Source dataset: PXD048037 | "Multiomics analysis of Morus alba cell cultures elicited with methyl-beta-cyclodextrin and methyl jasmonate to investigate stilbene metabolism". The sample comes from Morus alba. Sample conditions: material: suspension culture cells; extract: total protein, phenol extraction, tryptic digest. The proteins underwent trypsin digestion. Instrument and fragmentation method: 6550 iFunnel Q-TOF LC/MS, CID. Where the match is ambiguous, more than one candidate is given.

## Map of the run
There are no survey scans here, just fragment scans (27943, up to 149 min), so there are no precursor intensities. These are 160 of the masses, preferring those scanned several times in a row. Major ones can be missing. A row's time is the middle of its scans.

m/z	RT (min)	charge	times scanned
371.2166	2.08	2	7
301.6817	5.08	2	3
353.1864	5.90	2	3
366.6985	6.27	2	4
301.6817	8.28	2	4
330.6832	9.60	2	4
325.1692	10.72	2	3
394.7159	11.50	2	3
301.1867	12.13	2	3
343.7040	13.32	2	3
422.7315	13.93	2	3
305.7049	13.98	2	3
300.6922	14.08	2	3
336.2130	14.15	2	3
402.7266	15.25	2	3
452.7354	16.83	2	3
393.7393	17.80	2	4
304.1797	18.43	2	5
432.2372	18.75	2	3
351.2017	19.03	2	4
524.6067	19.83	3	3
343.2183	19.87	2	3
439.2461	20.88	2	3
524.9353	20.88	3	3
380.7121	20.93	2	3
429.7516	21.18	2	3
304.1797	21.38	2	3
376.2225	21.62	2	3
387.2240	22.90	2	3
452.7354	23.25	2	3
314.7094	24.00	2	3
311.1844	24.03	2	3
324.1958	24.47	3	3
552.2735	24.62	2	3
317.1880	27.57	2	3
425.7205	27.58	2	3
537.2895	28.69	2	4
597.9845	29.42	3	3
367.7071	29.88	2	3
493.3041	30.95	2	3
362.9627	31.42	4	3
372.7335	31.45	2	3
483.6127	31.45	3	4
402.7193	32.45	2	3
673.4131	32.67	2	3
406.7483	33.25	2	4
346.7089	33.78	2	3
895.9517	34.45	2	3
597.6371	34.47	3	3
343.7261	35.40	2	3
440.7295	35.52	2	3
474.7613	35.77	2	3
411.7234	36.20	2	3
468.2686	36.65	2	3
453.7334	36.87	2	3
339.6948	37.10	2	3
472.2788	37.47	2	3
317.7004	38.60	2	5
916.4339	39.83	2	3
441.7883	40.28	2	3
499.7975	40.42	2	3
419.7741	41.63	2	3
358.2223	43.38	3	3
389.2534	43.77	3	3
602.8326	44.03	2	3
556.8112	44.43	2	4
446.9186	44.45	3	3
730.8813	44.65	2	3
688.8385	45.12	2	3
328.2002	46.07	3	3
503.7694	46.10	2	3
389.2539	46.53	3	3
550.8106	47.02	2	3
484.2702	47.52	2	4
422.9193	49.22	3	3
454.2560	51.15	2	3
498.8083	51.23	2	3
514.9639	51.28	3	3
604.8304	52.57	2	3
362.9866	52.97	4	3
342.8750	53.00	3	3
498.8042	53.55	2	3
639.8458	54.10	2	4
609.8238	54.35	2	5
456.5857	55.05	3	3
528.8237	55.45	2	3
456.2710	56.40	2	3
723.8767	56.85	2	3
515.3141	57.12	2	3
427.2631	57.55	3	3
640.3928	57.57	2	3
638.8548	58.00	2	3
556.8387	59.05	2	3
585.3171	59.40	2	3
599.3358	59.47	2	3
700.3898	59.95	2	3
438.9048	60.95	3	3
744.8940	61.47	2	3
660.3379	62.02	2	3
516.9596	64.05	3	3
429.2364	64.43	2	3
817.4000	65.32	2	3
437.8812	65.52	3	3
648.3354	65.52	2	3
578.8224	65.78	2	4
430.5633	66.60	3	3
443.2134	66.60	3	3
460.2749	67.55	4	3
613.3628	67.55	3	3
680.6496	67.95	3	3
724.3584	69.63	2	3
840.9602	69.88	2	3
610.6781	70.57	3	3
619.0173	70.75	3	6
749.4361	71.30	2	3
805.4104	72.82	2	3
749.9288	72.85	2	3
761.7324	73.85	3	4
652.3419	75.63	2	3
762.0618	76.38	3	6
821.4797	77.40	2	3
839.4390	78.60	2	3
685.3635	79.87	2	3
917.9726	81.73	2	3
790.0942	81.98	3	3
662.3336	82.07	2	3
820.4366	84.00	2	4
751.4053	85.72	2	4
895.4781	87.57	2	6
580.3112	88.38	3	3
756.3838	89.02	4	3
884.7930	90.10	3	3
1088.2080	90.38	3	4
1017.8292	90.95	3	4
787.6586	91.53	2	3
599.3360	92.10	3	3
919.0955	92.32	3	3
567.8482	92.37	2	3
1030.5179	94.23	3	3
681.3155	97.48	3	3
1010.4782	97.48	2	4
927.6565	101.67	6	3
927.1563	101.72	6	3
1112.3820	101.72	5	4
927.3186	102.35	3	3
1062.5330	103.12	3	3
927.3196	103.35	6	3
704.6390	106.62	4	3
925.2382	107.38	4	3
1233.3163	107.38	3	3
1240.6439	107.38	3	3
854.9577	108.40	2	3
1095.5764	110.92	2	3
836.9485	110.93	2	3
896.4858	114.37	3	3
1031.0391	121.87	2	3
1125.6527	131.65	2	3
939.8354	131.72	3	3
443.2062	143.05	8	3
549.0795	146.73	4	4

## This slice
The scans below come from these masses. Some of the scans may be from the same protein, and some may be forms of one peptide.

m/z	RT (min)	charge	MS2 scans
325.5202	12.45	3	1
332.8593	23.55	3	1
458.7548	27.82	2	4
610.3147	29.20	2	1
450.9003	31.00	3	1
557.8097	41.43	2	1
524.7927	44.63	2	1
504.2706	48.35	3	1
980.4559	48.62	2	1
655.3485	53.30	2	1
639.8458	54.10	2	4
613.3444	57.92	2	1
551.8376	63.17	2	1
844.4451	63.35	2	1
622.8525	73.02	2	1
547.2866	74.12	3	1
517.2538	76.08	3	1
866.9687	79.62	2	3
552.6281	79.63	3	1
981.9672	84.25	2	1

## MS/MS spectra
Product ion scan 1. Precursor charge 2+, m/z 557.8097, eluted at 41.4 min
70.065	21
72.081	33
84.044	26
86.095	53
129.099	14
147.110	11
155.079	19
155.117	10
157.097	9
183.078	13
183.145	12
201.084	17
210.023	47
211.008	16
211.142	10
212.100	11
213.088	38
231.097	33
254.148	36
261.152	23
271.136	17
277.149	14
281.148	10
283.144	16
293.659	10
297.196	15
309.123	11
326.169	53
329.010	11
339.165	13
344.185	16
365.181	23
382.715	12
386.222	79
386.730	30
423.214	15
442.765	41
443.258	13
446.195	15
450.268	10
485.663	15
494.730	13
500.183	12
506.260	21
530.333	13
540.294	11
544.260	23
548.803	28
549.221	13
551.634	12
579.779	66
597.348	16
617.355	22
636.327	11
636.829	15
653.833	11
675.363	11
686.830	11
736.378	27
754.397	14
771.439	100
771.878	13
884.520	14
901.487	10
Rank 1: ETLPGGISVNK
Confidence: 0.90
Fragment annotation: 261.15 -> y2 +NK, 617.36 -> y6, 771.44 -> y8 +PG, 386.22 -> y8^2, 884.52 -> y9 +L, 442.77 -> y9^2, 231.10 -> b2 +ET, 344.19 -> b3 +L, 754.40 -> y8-NH3, 213.09 -> b2-H2O, 326.17 -> b3-H2O, 548.80 -> precursor-H2O^2, 70.07 -> immonium P, 72.08 -> immonium V, 84.04 -> immonium E-H2O, 86.10 -> immonium L/I

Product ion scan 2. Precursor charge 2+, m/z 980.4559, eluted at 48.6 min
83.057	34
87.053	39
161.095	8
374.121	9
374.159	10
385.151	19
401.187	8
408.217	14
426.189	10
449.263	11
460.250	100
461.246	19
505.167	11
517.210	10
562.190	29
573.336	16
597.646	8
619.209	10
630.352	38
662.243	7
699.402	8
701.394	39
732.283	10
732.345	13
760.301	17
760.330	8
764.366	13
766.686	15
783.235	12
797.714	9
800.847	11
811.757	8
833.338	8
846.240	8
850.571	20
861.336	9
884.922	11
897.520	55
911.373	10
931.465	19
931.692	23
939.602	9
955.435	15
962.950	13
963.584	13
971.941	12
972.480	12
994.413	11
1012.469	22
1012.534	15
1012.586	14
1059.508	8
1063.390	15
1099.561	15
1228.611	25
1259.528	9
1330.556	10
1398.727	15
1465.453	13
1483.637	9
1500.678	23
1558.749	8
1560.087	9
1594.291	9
Rank 1: GTNEC(+57.02)GIESDPVAGLPSTR
Confidence: 0.99
Fragment annotation: 460.25 -> y4, 573.34 -> y5 +L, 630.35 -> y6 +G, 701.39 -> y7 +A, 897.52 -> y9 +PV, 449.26 -> y9^2, 1012.53 -> y10 +D, 1099.56 -> y11 +S, 1228.61 -> y12 +E, 1398.73 -> y14 +GI, 1558.75 -> y15 +C(+57.02), 562.19 -> b5, 619.21 -> b6 +G, 861.34 -> b8 +IE, 1063.39 -> b10 +SD, 1259.53 -> b12 +PV, 1330.56 -> b13 +A, 1500.68 -> b15 +GL, 1483.64 -> b15-NH3, 833.34 -> a8, 971.94 -> precursor-NH3^2, 505.17 -> int TNEC(+57.02)

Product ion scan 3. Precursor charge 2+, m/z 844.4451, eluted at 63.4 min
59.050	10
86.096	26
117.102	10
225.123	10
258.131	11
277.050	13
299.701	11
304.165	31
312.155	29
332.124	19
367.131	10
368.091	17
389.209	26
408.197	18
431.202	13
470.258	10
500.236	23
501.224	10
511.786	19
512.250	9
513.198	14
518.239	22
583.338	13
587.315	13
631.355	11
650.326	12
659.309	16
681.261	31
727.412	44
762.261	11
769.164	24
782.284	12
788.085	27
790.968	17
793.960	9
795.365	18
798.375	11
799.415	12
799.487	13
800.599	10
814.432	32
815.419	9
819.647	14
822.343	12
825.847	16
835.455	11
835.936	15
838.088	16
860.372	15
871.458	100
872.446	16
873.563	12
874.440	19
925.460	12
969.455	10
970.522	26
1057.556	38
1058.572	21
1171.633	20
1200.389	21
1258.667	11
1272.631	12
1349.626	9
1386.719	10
Rank 1: TSLSELSVGSPVNLER
Confidence: 0.99
Fragment annotation: 304.17 -> y2 +ER, 727.41 -> y6, 814.43 -> y7 +S, 871.46 -> y8 +G, 970.52 -> y9 +V, 1057.56 -> y10 +S, 1386.72 -> y13 +SEL, 389.21 -> b4, 518.24 -> b5 +E, 874.44 -> b9, 500.24 -> b5-H2O, 799.42 -> b8-H2O, 835.46 -> precursor-H2O^2, 835.94 -> precursor-NH3^2, 86.10 -> immonium L/I

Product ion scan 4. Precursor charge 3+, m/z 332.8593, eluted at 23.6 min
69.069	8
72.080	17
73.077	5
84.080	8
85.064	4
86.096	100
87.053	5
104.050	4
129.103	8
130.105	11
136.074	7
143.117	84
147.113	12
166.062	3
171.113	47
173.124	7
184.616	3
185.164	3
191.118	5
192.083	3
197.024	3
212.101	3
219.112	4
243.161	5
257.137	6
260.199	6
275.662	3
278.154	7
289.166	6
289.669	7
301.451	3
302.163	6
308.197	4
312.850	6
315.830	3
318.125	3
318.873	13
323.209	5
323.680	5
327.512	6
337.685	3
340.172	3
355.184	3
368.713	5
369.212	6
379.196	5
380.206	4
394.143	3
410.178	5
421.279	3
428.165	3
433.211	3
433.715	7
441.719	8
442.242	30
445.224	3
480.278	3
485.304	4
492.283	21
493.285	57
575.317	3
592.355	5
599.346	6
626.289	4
Rank 1: IFHNPQIK
Confidence: 0.99
Fragment annotation: 147.11 -> y1 +K, 260.20 -> y2 +I, 485.30 -> y4 +PQ, 243.16 -> y4^2, 599.35 -> y5 +N, 368.71 -> y6^2 +H, 442.24 -> y7^2 +F, 129.10 -> y1-H2O, 380.21 -> b3-H2O, 84.08 -> immonium K-NH3, 86.10 -> immonium L/I

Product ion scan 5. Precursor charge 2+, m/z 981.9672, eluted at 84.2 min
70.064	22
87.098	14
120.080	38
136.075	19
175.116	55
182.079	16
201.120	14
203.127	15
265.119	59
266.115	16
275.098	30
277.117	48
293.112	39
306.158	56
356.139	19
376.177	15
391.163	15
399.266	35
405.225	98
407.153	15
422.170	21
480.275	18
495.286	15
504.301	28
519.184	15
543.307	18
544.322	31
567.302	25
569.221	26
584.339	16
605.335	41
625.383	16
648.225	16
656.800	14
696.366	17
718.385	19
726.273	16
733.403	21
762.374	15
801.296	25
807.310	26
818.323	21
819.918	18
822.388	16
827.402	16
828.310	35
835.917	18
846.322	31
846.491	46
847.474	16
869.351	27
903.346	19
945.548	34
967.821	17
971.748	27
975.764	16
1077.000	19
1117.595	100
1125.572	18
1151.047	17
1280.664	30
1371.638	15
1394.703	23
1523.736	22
Rank 1: EYFENYGDVLQTVVMR
Confidence: 0.99
Fragment annotation: 175.12 -> y1 +R, 306.16 -> y2 +M, 405.23 -> y3 +V, 504.30 -> y4 +V, 605.34 -> y5 +T, 733.40 -> y6 +Q, 846.49 -> y7 +L, 945.55 -> y8 +V, 1117.60 -> y10 +GD, 1280.66 -> y11 +Y, 1394.70 -> y12 +N, 1523.74 -> y13 +E, 762.37 -> y13^2, 835.92 -> y14^2 +F, 293.11 -> b2 +EY, 569.22 -> b4 +FE, 846.32 -> b6 +NY, 903.35 -> b7 +G, 827.40 -> y14-NH3^2, 275.10 -> b2-H2O, 422.17 -> b3-H2O, 828.31 -> b6-H2O, 265.12 -> a2, 201.12 -> int TV, 277.12 -> int FE, 407.15 -> int ENY, 120.08 -> immonium F, 136.08 -> immonium Y

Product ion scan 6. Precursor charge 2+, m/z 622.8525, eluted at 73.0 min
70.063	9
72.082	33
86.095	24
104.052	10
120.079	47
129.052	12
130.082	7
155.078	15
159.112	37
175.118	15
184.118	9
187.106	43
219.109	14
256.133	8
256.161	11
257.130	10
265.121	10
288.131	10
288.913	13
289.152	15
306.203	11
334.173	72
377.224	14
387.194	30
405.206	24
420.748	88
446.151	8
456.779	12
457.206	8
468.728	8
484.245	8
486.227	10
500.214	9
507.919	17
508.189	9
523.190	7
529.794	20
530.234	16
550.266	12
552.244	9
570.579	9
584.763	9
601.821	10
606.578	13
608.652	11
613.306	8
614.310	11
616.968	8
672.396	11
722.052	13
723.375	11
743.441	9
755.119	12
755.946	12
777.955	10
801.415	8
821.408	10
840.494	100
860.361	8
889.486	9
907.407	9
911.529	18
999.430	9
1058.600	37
Rank 1: SVFAPALAEALR
Confidence: 0.99
Fragment annotation: 175.12 -> y1 +R, 672.40 -> y6, 743.44 -> y7 +A, 840.49 -> y8 +P, 420.75 -> y8^2, 911.53 -> y9 +A, 1058.60 -> y10 +F, 529.79 -> y10^2, 187.11 -> b2 +SV, 334.17 -> b3 +F, 405.21 -> b4 +A, 387.19 -> b4-H2O, 484.25 -> b5-H2O, 159.11 -> a2, 219.11 -> int FA, 70.06 -> immonium P, 72.08 -> immonium V, 86.10 -> immonium L/I, 120.08 -> immonium F

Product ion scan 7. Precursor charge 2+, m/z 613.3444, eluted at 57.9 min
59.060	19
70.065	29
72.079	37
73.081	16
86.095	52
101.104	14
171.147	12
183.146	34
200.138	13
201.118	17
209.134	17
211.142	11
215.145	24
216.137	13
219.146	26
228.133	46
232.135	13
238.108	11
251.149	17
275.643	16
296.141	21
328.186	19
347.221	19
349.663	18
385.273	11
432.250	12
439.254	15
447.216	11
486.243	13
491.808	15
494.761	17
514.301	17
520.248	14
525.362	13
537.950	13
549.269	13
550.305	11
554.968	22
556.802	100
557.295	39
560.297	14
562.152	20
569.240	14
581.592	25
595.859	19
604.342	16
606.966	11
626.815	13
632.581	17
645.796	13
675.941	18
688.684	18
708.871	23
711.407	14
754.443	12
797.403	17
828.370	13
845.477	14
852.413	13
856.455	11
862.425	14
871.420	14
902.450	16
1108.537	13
Rank 1: IPLDLNINADK
Confidence: 0.99
Fragment annotation: 447.22 -> y4, 560.30 -> y5 +I, 902.45 -> y8 +DLN, 556.80 -> y10^2 +PL, 211.14 -> b2 +IP, 439.25 -> b4 +LD, 183.15 -> a2, 604.34 -> precursor-H2O^2, 70.07 -> immonium P, 86.10 -> immonium L/I

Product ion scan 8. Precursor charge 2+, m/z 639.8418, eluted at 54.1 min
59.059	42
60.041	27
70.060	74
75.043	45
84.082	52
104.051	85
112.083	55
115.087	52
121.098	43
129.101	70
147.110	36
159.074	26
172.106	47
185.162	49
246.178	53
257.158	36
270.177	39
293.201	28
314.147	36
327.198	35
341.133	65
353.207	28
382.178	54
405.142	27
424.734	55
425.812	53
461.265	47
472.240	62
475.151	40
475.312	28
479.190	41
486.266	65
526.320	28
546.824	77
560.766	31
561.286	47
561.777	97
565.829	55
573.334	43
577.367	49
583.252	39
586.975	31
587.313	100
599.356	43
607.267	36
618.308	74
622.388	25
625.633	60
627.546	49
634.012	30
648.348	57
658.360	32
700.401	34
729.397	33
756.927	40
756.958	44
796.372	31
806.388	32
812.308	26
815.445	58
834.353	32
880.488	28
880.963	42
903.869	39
Rank 1: none found

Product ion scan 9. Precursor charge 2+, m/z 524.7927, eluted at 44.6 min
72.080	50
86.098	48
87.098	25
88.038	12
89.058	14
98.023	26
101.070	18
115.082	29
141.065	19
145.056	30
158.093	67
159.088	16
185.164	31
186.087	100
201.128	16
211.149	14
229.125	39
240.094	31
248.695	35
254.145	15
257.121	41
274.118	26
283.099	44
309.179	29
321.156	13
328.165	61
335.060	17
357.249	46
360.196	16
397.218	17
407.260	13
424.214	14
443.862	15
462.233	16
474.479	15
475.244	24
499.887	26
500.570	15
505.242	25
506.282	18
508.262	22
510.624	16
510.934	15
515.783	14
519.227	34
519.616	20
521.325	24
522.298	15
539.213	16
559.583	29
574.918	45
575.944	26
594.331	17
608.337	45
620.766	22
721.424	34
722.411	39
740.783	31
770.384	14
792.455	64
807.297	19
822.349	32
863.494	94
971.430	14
Rank 1: NAAAISGGFIK
Confidence: 0.99
Fragment annotation: 407.26 -> y3 +FIK, 608.34 -> y6 +SGG, 721.42 -> y7 +I, 792.46 -> y8 +A, 863.49 -> y9 +A, 186.09 -> b2 +NA, 257.12 -> b3 +A, 328.17 -> b4 +A, 240.09 -> b3-NH3, 424.21 -> b5-NH3, 158.09 -> a2, 229.13 -> a3, 515.78 -> precursor-H2O^2, 86.10 -> immonium L/I

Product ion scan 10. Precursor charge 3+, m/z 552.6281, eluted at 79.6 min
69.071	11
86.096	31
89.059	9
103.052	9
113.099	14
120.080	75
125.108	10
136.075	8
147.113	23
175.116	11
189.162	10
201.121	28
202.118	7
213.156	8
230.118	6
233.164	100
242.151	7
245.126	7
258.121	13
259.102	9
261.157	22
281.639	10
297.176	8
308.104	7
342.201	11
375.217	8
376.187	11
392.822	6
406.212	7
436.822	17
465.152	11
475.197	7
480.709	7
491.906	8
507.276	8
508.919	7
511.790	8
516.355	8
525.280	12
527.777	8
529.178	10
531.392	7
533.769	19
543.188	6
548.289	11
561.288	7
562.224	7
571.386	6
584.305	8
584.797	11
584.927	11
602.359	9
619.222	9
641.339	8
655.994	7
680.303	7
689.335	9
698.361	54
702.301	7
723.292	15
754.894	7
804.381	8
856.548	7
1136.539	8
Rank 1: FLDILQDLHGEDLK
Confidence: 0.99
Fragment annotation: 147.11 -> y1 +K, 375.22 -> y3 +DL, 561.29 -> y5 +GE, 406.21 -> y7^2 +LH, 584.31 -> y10^2 +LQD, 698.36 -> y12^2 +DI, 754.89 -> y13^2 +L, 261.16 -> b2 +FL, 376.19 -> b3 +D, 602.36 -> b5 +IL, 548.29 -> b9^2, 641.34 -> b11^2 +GE, 233.16 -> a2, 242.15 -> int LQ, 342.20 -> int LDI, 86.10 -> immonium L/I, 120.08 -> immonium F

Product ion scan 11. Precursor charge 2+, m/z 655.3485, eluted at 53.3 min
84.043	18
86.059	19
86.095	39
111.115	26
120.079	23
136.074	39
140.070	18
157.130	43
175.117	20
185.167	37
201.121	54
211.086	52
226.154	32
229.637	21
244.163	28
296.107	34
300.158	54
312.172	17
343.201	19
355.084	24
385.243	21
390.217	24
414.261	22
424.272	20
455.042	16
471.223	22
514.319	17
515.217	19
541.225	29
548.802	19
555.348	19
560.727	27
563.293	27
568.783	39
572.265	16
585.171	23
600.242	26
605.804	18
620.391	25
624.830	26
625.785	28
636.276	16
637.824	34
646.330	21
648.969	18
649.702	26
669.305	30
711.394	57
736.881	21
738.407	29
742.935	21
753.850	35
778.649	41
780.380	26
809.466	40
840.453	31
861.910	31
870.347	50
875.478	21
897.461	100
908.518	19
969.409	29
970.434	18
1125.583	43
Rank 1: ALDIGEDPAALPK
Confidence: 0.90
Fragment annotation: 244.16 -> y2 +PK, 711.39 -> y7, 840.45 -> y8 +E, 897.46 -> y9 +G, 1125.58 -> y11 +DI, 563.29 -> y11^2, 300.16 -> b3 +ALD, 226.15 -> y2-H2O, 84.04 -> immonium E-H2O, 86.10 -> immonium L/I

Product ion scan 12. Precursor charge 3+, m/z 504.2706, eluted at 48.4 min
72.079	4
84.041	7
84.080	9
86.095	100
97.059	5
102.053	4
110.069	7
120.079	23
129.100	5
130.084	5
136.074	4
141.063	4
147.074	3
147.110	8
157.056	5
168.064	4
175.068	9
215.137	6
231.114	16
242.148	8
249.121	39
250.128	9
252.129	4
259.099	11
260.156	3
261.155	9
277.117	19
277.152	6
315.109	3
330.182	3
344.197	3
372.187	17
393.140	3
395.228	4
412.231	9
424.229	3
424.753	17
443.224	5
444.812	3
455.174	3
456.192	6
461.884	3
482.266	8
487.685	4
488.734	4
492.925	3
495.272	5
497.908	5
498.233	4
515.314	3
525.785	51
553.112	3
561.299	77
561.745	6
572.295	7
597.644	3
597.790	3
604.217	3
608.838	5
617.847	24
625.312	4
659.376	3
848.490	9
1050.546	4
Rank 1: EFIASDPVHGPTLK
Confidence: 0.90
Fragment annotation: 515.31 -> y5, 848.49 -> y8 +PVH, 424.75 -> y8^2, 482.27 -> y9^2 +D, 1050.55 -> y10 +S, 525.79 -> y10^2, 561.30 -> y11^2 +A, 617.85 -> y12^2 +I, 412.23 -> y12^3, 277.12 -> b2 +EF, 130.08 -> y1-NH3, 608.84 -> y12-H2O^2, 372.19 -> b3-H2O, 443.22 -> b4-H2O, 102.05 -> a1, 249.12 -> a2, 215.14 -> int TL, 72.08 -> immonium V, 84.08 -> immonium K-NH3, 86.10 -> immonium L/I, 110.07 -> immonium H, 120.08 -> immonium F

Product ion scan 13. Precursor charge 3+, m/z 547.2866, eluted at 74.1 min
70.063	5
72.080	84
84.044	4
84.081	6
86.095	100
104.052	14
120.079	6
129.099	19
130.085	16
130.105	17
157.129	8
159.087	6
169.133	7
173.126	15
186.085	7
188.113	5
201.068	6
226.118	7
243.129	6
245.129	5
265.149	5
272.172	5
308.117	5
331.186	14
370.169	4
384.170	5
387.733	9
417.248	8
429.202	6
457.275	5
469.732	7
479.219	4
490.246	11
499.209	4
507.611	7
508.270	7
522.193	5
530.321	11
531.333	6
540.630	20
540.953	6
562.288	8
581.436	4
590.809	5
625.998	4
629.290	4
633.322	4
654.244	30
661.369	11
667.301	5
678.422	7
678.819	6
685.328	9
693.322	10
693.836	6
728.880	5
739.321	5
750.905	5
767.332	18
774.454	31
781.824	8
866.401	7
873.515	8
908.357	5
Rank 1: DHTDANIVIMLVGNK
Confidence: 0.90
Fragment annotation: 417.25 -> y4, 530.32 -> y5 +L, 661.37 -> y6 +M, 331.19 -> y6^2, 774.45 -> y7 +I, 387.73 -> y7^2, 873.52 -> y8 +V, 654.24 -> b6, 767.33 -> b7 +I, 384.17 -> b7^2, 866.40 -> b8 +V, 490.25 -> b9^2 +I, 130.09 -> y1-NH3, 522.19 -> b5-H2O, 186.09 -> int AN, 245.13 -> int IM, 72.08 -> immonium V, 84.08 -> immonium K-NH3, 86.10 -> immonium L/I, 104.05 -> immonium M

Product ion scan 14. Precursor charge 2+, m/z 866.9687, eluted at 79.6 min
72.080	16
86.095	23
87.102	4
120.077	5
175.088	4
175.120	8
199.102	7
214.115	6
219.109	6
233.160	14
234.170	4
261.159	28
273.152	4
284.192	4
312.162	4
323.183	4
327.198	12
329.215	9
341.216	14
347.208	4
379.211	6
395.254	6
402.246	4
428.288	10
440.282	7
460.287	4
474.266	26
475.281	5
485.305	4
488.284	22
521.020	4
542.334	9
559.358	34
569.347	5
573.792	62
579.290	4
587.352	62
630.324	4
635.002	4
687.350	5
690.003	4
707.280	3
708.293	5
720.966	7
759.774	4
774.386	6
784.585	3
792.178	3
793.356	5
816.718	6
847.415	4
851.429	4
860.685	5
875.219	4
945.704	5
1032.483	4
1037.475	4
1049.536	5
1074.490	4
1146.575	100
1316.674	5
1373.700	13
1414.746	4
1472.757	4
Rank 1: IFVGGLPPTLTEEGFR
Confidence: 0.99
Fragment annotation: 175.12 -> y1 +R, 379.21 -> y3 +GF, 851.43 -> y7, 1049.54 -> y9 +PT, 1146.58 -> y10 +P, 573.79 -> y10^2, 630.32 -> y11^2 +L, 1316.67 -> y12 +G, 1373.70 -> y13 +G, 687.35 -> y13^2, 1472.76 -> y14 +V, 261.16 -> b2 +IF, 474.27 -> b5 +VGG, 587.35 -> b6 +L, 1032.48 -> y9-NH3, 569.35 -> b6-H2O, 233.16 -> a2, 559.36 -> a6, 72.08 -> immonium V, 86.10 -> immonium L/I

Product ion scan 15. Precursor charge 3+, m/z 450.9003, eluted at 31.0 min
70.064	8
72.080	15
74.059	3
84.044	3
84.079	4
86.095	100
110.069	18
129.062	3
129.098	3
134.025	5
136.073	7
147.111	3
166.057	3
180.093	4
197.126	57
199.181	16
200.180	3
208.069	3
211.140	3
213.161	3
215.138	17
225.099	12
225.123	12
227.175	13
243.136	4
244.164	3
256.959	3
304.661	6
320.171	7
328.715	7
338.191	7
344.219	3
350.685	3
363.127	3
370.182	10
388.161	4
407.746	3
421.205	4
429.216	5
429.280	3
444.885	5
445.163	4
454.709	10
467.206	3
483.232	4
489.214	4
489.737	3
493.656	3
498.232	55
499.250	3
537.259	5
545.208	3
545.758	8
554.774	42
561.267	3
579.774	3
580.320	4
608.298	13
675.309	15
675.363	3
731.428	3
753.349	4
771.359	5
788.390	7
Rank 1: EILSHYPSNYK
Confidence: 0.90
Fragment annotation: 147.11 -> y1 +K, 74.06 -> y1^2, 608.30 -> y5, 304.66 -> y5^2, 771.36 -> y6 +Y, 454.71 -> y7^2 +H, 498.23 -> y8^2 +S, 554.77 -> y9^2 +L, 370.18 -> y9^3, 243.14 -> b2 +EI, 580.32 -> b5 +LSH, 753.35 -> y6-H2O, 545.76 -> y9-H2O^2, 225.12 -> b2-H2O, 215.14 -> a2, 444.89 -> precursor-H2O^3, 199.18 -> int IL-CO, 225.10 -> int SH, 227.18 -> int IL, 388.16 -> int SHY, 70.06 -> immonium P, 84.04 -> immonium E-H2O, 84.08 -> immonium K-NH3, 86.10 -> immonium L/I, 110.07 -> immonium H, 136.07 -> immonium Y

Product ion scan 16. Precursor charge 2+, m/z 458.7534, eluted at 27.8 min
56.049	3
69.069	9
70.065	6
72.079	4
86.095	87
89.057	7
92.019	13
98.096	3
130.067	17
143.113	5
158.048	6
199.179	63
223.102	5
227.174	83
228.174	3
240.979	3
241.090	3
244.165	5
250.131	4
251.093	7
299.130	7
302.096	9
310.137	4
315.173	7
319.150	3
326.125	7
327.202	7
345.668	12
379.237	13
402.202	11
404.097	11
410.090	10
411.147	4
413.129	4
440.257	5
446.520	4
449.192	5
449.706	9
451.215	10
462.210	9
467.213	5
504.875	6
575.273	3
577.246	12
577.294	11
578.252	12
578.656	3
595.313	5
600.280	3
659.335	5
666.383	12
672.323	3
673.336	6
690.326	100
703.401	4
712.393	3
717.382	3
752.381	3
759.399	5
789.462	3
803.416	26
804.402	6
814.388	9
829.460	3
Rank 1: ILIDGEEK
Confidence: 0.90
Fragment annotation: 462.21 -> y4, 577.25 -> y5 +D, 690.33 -> y6 +I, 345.67 -> y6^2, 803.42 -> y7 +L, 227.17 -> b2 +IL, 223.10 -> y4-NH3^2, 672.32 -> y6-H2O, 752.38 -> b7-H2O, 199.18 -> a2, 302.10 -> int DGE, 86.10 -> immonium L/I

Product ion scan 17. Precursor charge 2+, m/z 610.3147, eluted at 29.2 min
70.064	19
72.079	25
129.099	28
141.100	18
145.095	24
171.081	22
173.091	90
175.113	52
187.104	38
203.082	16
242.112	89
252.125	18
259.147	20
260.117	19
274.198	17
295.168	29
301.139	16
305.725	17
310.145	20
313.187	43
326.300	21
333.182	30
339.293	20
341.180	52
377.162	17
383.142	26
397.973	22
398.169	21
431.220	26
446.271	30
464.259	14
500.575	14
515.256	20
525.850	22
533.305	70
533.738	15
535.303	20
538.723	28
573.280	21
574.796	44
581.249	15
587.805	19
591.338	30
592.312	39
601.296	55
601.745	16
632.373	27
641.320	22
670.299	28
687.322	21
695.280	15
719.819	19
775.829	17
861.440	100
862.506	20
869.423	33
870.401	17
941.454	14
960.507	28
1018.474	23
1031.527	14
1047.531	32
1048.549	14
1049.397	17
Rank 1: ATSVNDVSIGTR
Confidence: 0.99
Fragment annotation: 333.18 -> y3 +GTR, 446.27 -> y4 +I, 533.31 -> y5 +S, 632.37 -> y6 +V, 861.44 -> y8 +ND, 431.22 -> y8^2, 960.51 -> y9 +V, 1047.53 -> y10 +S, 574.80 -> y11^2 +T, 173.09 -> b2 +AT, 687.32 -> b7, 242.11 -> b3-H2O, 341.18 -> b4-H2O, 670.30 -> b7-NH3, 869.42 -> b9-H2O, 870.40 -> b9-NH3, 145.10 -> a2, 72.08 -> immonium V

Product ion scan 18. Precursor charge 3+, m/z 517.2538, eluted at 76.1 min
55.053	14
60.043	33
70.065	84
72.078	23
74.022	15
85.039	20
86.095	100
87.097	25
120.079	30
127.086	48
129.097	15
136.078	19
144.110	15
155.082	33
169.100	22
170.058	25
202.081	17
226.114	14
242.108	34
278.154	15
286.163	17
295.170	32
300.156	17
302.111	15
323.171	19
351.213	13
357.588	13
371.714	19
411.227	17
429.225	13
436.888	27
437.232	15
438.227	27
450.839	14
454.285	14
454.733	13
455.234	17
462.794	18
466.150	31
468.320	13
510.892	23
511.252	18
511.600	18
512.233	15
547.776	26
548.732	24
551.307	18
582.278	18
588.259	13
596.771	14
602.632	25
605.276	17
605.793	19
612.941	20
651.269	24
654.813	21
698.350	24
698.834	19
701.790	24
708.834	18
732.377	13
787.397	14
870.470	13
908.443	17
Rank 1: GPSVWDTFAHTFGK
Confidence: 0.60
Fragment annotation: 454.73 -> y8^2, 654.81 -> y11^2 +VWD, 698.35 -> y12^2 +S, 155.08 -> b2 +GP, 596.77 -> y10-NH3^2, 323.17 -> b4-H2O, 127.09 -> a2, 511.25 -> precursor-H2O^3, 70.07 -> immonium P, 72.08 -> immonium V, 120.08 -> immonium F

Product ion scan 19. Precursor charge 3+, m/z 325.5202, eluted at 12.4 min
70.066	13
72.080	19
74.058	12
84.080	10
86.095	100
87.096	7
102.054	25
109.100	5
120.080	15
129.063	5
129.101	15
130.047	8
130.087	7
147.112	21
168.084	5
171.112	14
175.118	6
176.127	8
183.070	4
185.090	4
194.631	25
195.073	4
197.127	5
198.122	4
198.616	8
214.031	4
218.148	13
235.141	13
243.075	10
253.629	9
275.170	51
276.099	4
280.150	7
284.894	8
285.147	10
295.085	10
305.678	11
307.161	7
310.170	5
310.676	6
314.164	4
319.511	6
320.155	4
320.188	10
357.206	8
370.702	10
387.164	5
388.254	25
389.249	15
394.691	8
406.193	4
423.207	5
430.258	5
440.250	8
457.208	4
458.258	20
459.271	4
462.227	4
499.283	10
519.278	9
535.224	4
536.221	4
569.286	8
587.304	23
Rank 1: KVETELGAK
Confidence: 0.90
Fragment annotation: 147.11 -> y1 +K, 218.15 -> y2 +A, 275.17 -> y3 +G, 388.25 -> y4 +L, 194.63 -> y4^2, 357.21 -> b3 +KVE, 458.26 -> b4 +T, 587.30 -> b5 +E, 129.10 -> y1-H2O, 130.09 -> y1-NH3, 499.28 -> y5-H2O, 440.25 -> b4-H2O, 569.29 -> b5-H2O, 285.15 -> b5-H2O^2, 319.51 -> precursor-H2O^3, 129.06 -> int GA, 171.11 -> int LG, 72.08 -> immonium V, 84.08 -> immonium K-NH3, 86.10 -> immonium L/I, 102.05 -> immonium E

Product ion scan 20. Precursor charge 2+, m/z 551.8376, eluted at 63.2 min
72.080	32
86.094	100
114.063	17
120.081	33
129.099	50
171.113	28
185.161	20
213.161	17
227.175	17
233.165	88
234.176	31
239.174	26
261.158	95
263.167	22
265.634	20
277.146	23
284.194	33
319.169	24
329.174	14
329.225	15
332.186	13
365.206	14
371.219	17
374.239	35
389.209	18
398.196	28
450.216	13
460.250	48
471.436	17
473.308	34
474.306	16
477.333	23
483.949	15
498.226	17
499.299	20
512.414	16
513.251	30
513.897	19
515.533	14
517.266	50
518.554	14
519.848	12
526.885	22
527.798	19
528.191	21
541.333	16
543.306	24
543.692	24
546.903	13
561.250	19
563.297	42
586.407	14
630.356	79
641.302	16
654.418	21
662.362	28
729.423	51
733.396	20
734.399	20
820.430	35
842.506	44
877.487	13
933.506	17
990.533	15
Rank 1: LFIVIGAGGAGK
Confidence: 0.99
Fragment annotation: 332.19 -> y4, 389.21 -> y5 +G, 460.25 -> y6 +A, 517.27 -> y7 +G, 630.36 -> y8 +I, 729.42 -> y9 +V, 842.51 -> y10 +I, 261.16 -> b2 +LF, 374.24 -> b3 +I, 473.31 -> b4 +V, 233.17 -> a2, 171.11 -> int IG, 213.16 -> int IV, 72.08 -> immonium V, 86.09 -> immonium L/I, 120.08 -> immonium F

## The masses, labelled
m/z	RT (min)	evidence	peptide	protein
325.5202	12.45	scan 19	KVETELGAK	Succinate dehydrogenase subunit 5 (W9QQ76)
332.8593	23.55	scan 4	IFHNPQIK	Calcium homeostasis endoplasmic reticulum protein (W9SK86)
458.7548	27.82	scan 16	ILIDGEEK	Calnexin homolog (W9S9M2)
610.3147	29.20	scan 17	ATSVNDVSIGTR	YTH domain-containing family protein (W9QXI1)
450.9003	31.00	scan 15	EILSHYPSNYK	NADH dehydrogenase [ubiquinone] flavoprotein 2 (W9R3Y3)
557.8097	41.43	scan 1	ETLPGGISVNK	pantetheine-phosphate adenylyltransferase (W9QYS2)
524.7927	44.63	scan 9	NAAAISGGFIK	YTH domain-containing family protein (W9QXI1)
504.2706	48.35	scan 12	EFIASDPVHGPTLK	Succinate dehydrogenase subunit 6 (W9QTG2)
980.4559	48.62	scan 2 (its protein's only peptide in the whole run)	GTNEC(+57.02)GIESDPVAGLPSTR	Cathepsin B (W9RKF4) (rests on one peptide)
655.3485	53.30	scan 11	ALDIGEDPAALPK	Ras-related protein RABA1f (W9S741)
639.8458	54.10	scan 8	not assigned	-
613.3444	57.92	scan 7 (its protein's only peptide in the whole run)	IPLDLNINADK	Protein TIC110 (W9QCT3) (rests on one peptide)
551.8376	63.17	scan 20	LFIVIGAGGAGK	Bifunctional 3-dehydroquinate dehydratase/shikimate dehydrogenase (W9RA22)
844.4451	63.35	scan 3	TSLSELSVGSPVNLER	Riboflavin synthase (W9STD1)
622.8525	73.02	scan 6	SVFAPALAEALR	Calcium homeostasis endoplasmic reticulum protein (W9SK86)
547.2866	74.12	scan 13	DHTDANIVIMLVGNK	Ras-related protein RABA1f (W9S741)
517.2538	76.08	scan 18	GPSVWDTFAHTFGK (uncertain)	Beta-glucosidase 40 (W9S283), if the peptide is right
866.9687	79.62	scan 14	IFVGGLPPTLTEEGFR	Uncharacterized RNA-binding protein (W9S372)
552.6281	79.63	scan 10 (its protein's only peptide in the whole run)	FLDILQDLHGEDLK	phosphoenolpyruvate carboxylase (W9RZ79) (rests on one peptide)
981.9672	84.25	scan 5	EYFENYGDVLQTVVMR	Uncharacterized RNA-binding protein (W9S372)

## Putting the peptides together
- Scans 4 and 6: 2 peptides of Calcium homeostasis endoplasmic reticulum protein (L484_019861, W9SK86, Morus notabilis). These scans cover residues 294-305 and 358-365 of its 668 residues.
- Scans 5 and 14: 2 peptides of Uncharacterized RNA-binding protein (L484_003718, W9S372, Morus notabilis). These scans cover residues 24-39 and 112-127 of its 450 residues.
- Scans 9 and 17: 2 peptides of YTH domain-containing family protein (L484_010443, W9QXI1, Morus notabilis). These scans cover residues 579-589 and 614-625 of its 642 residues.
- Scans 11 and 13: 2 peptides of Ras-related protein RABA1f (L484_015029, W9S741, Morus notabilis). These scans cover residues 113-127 and 182-194 of its 217 residues.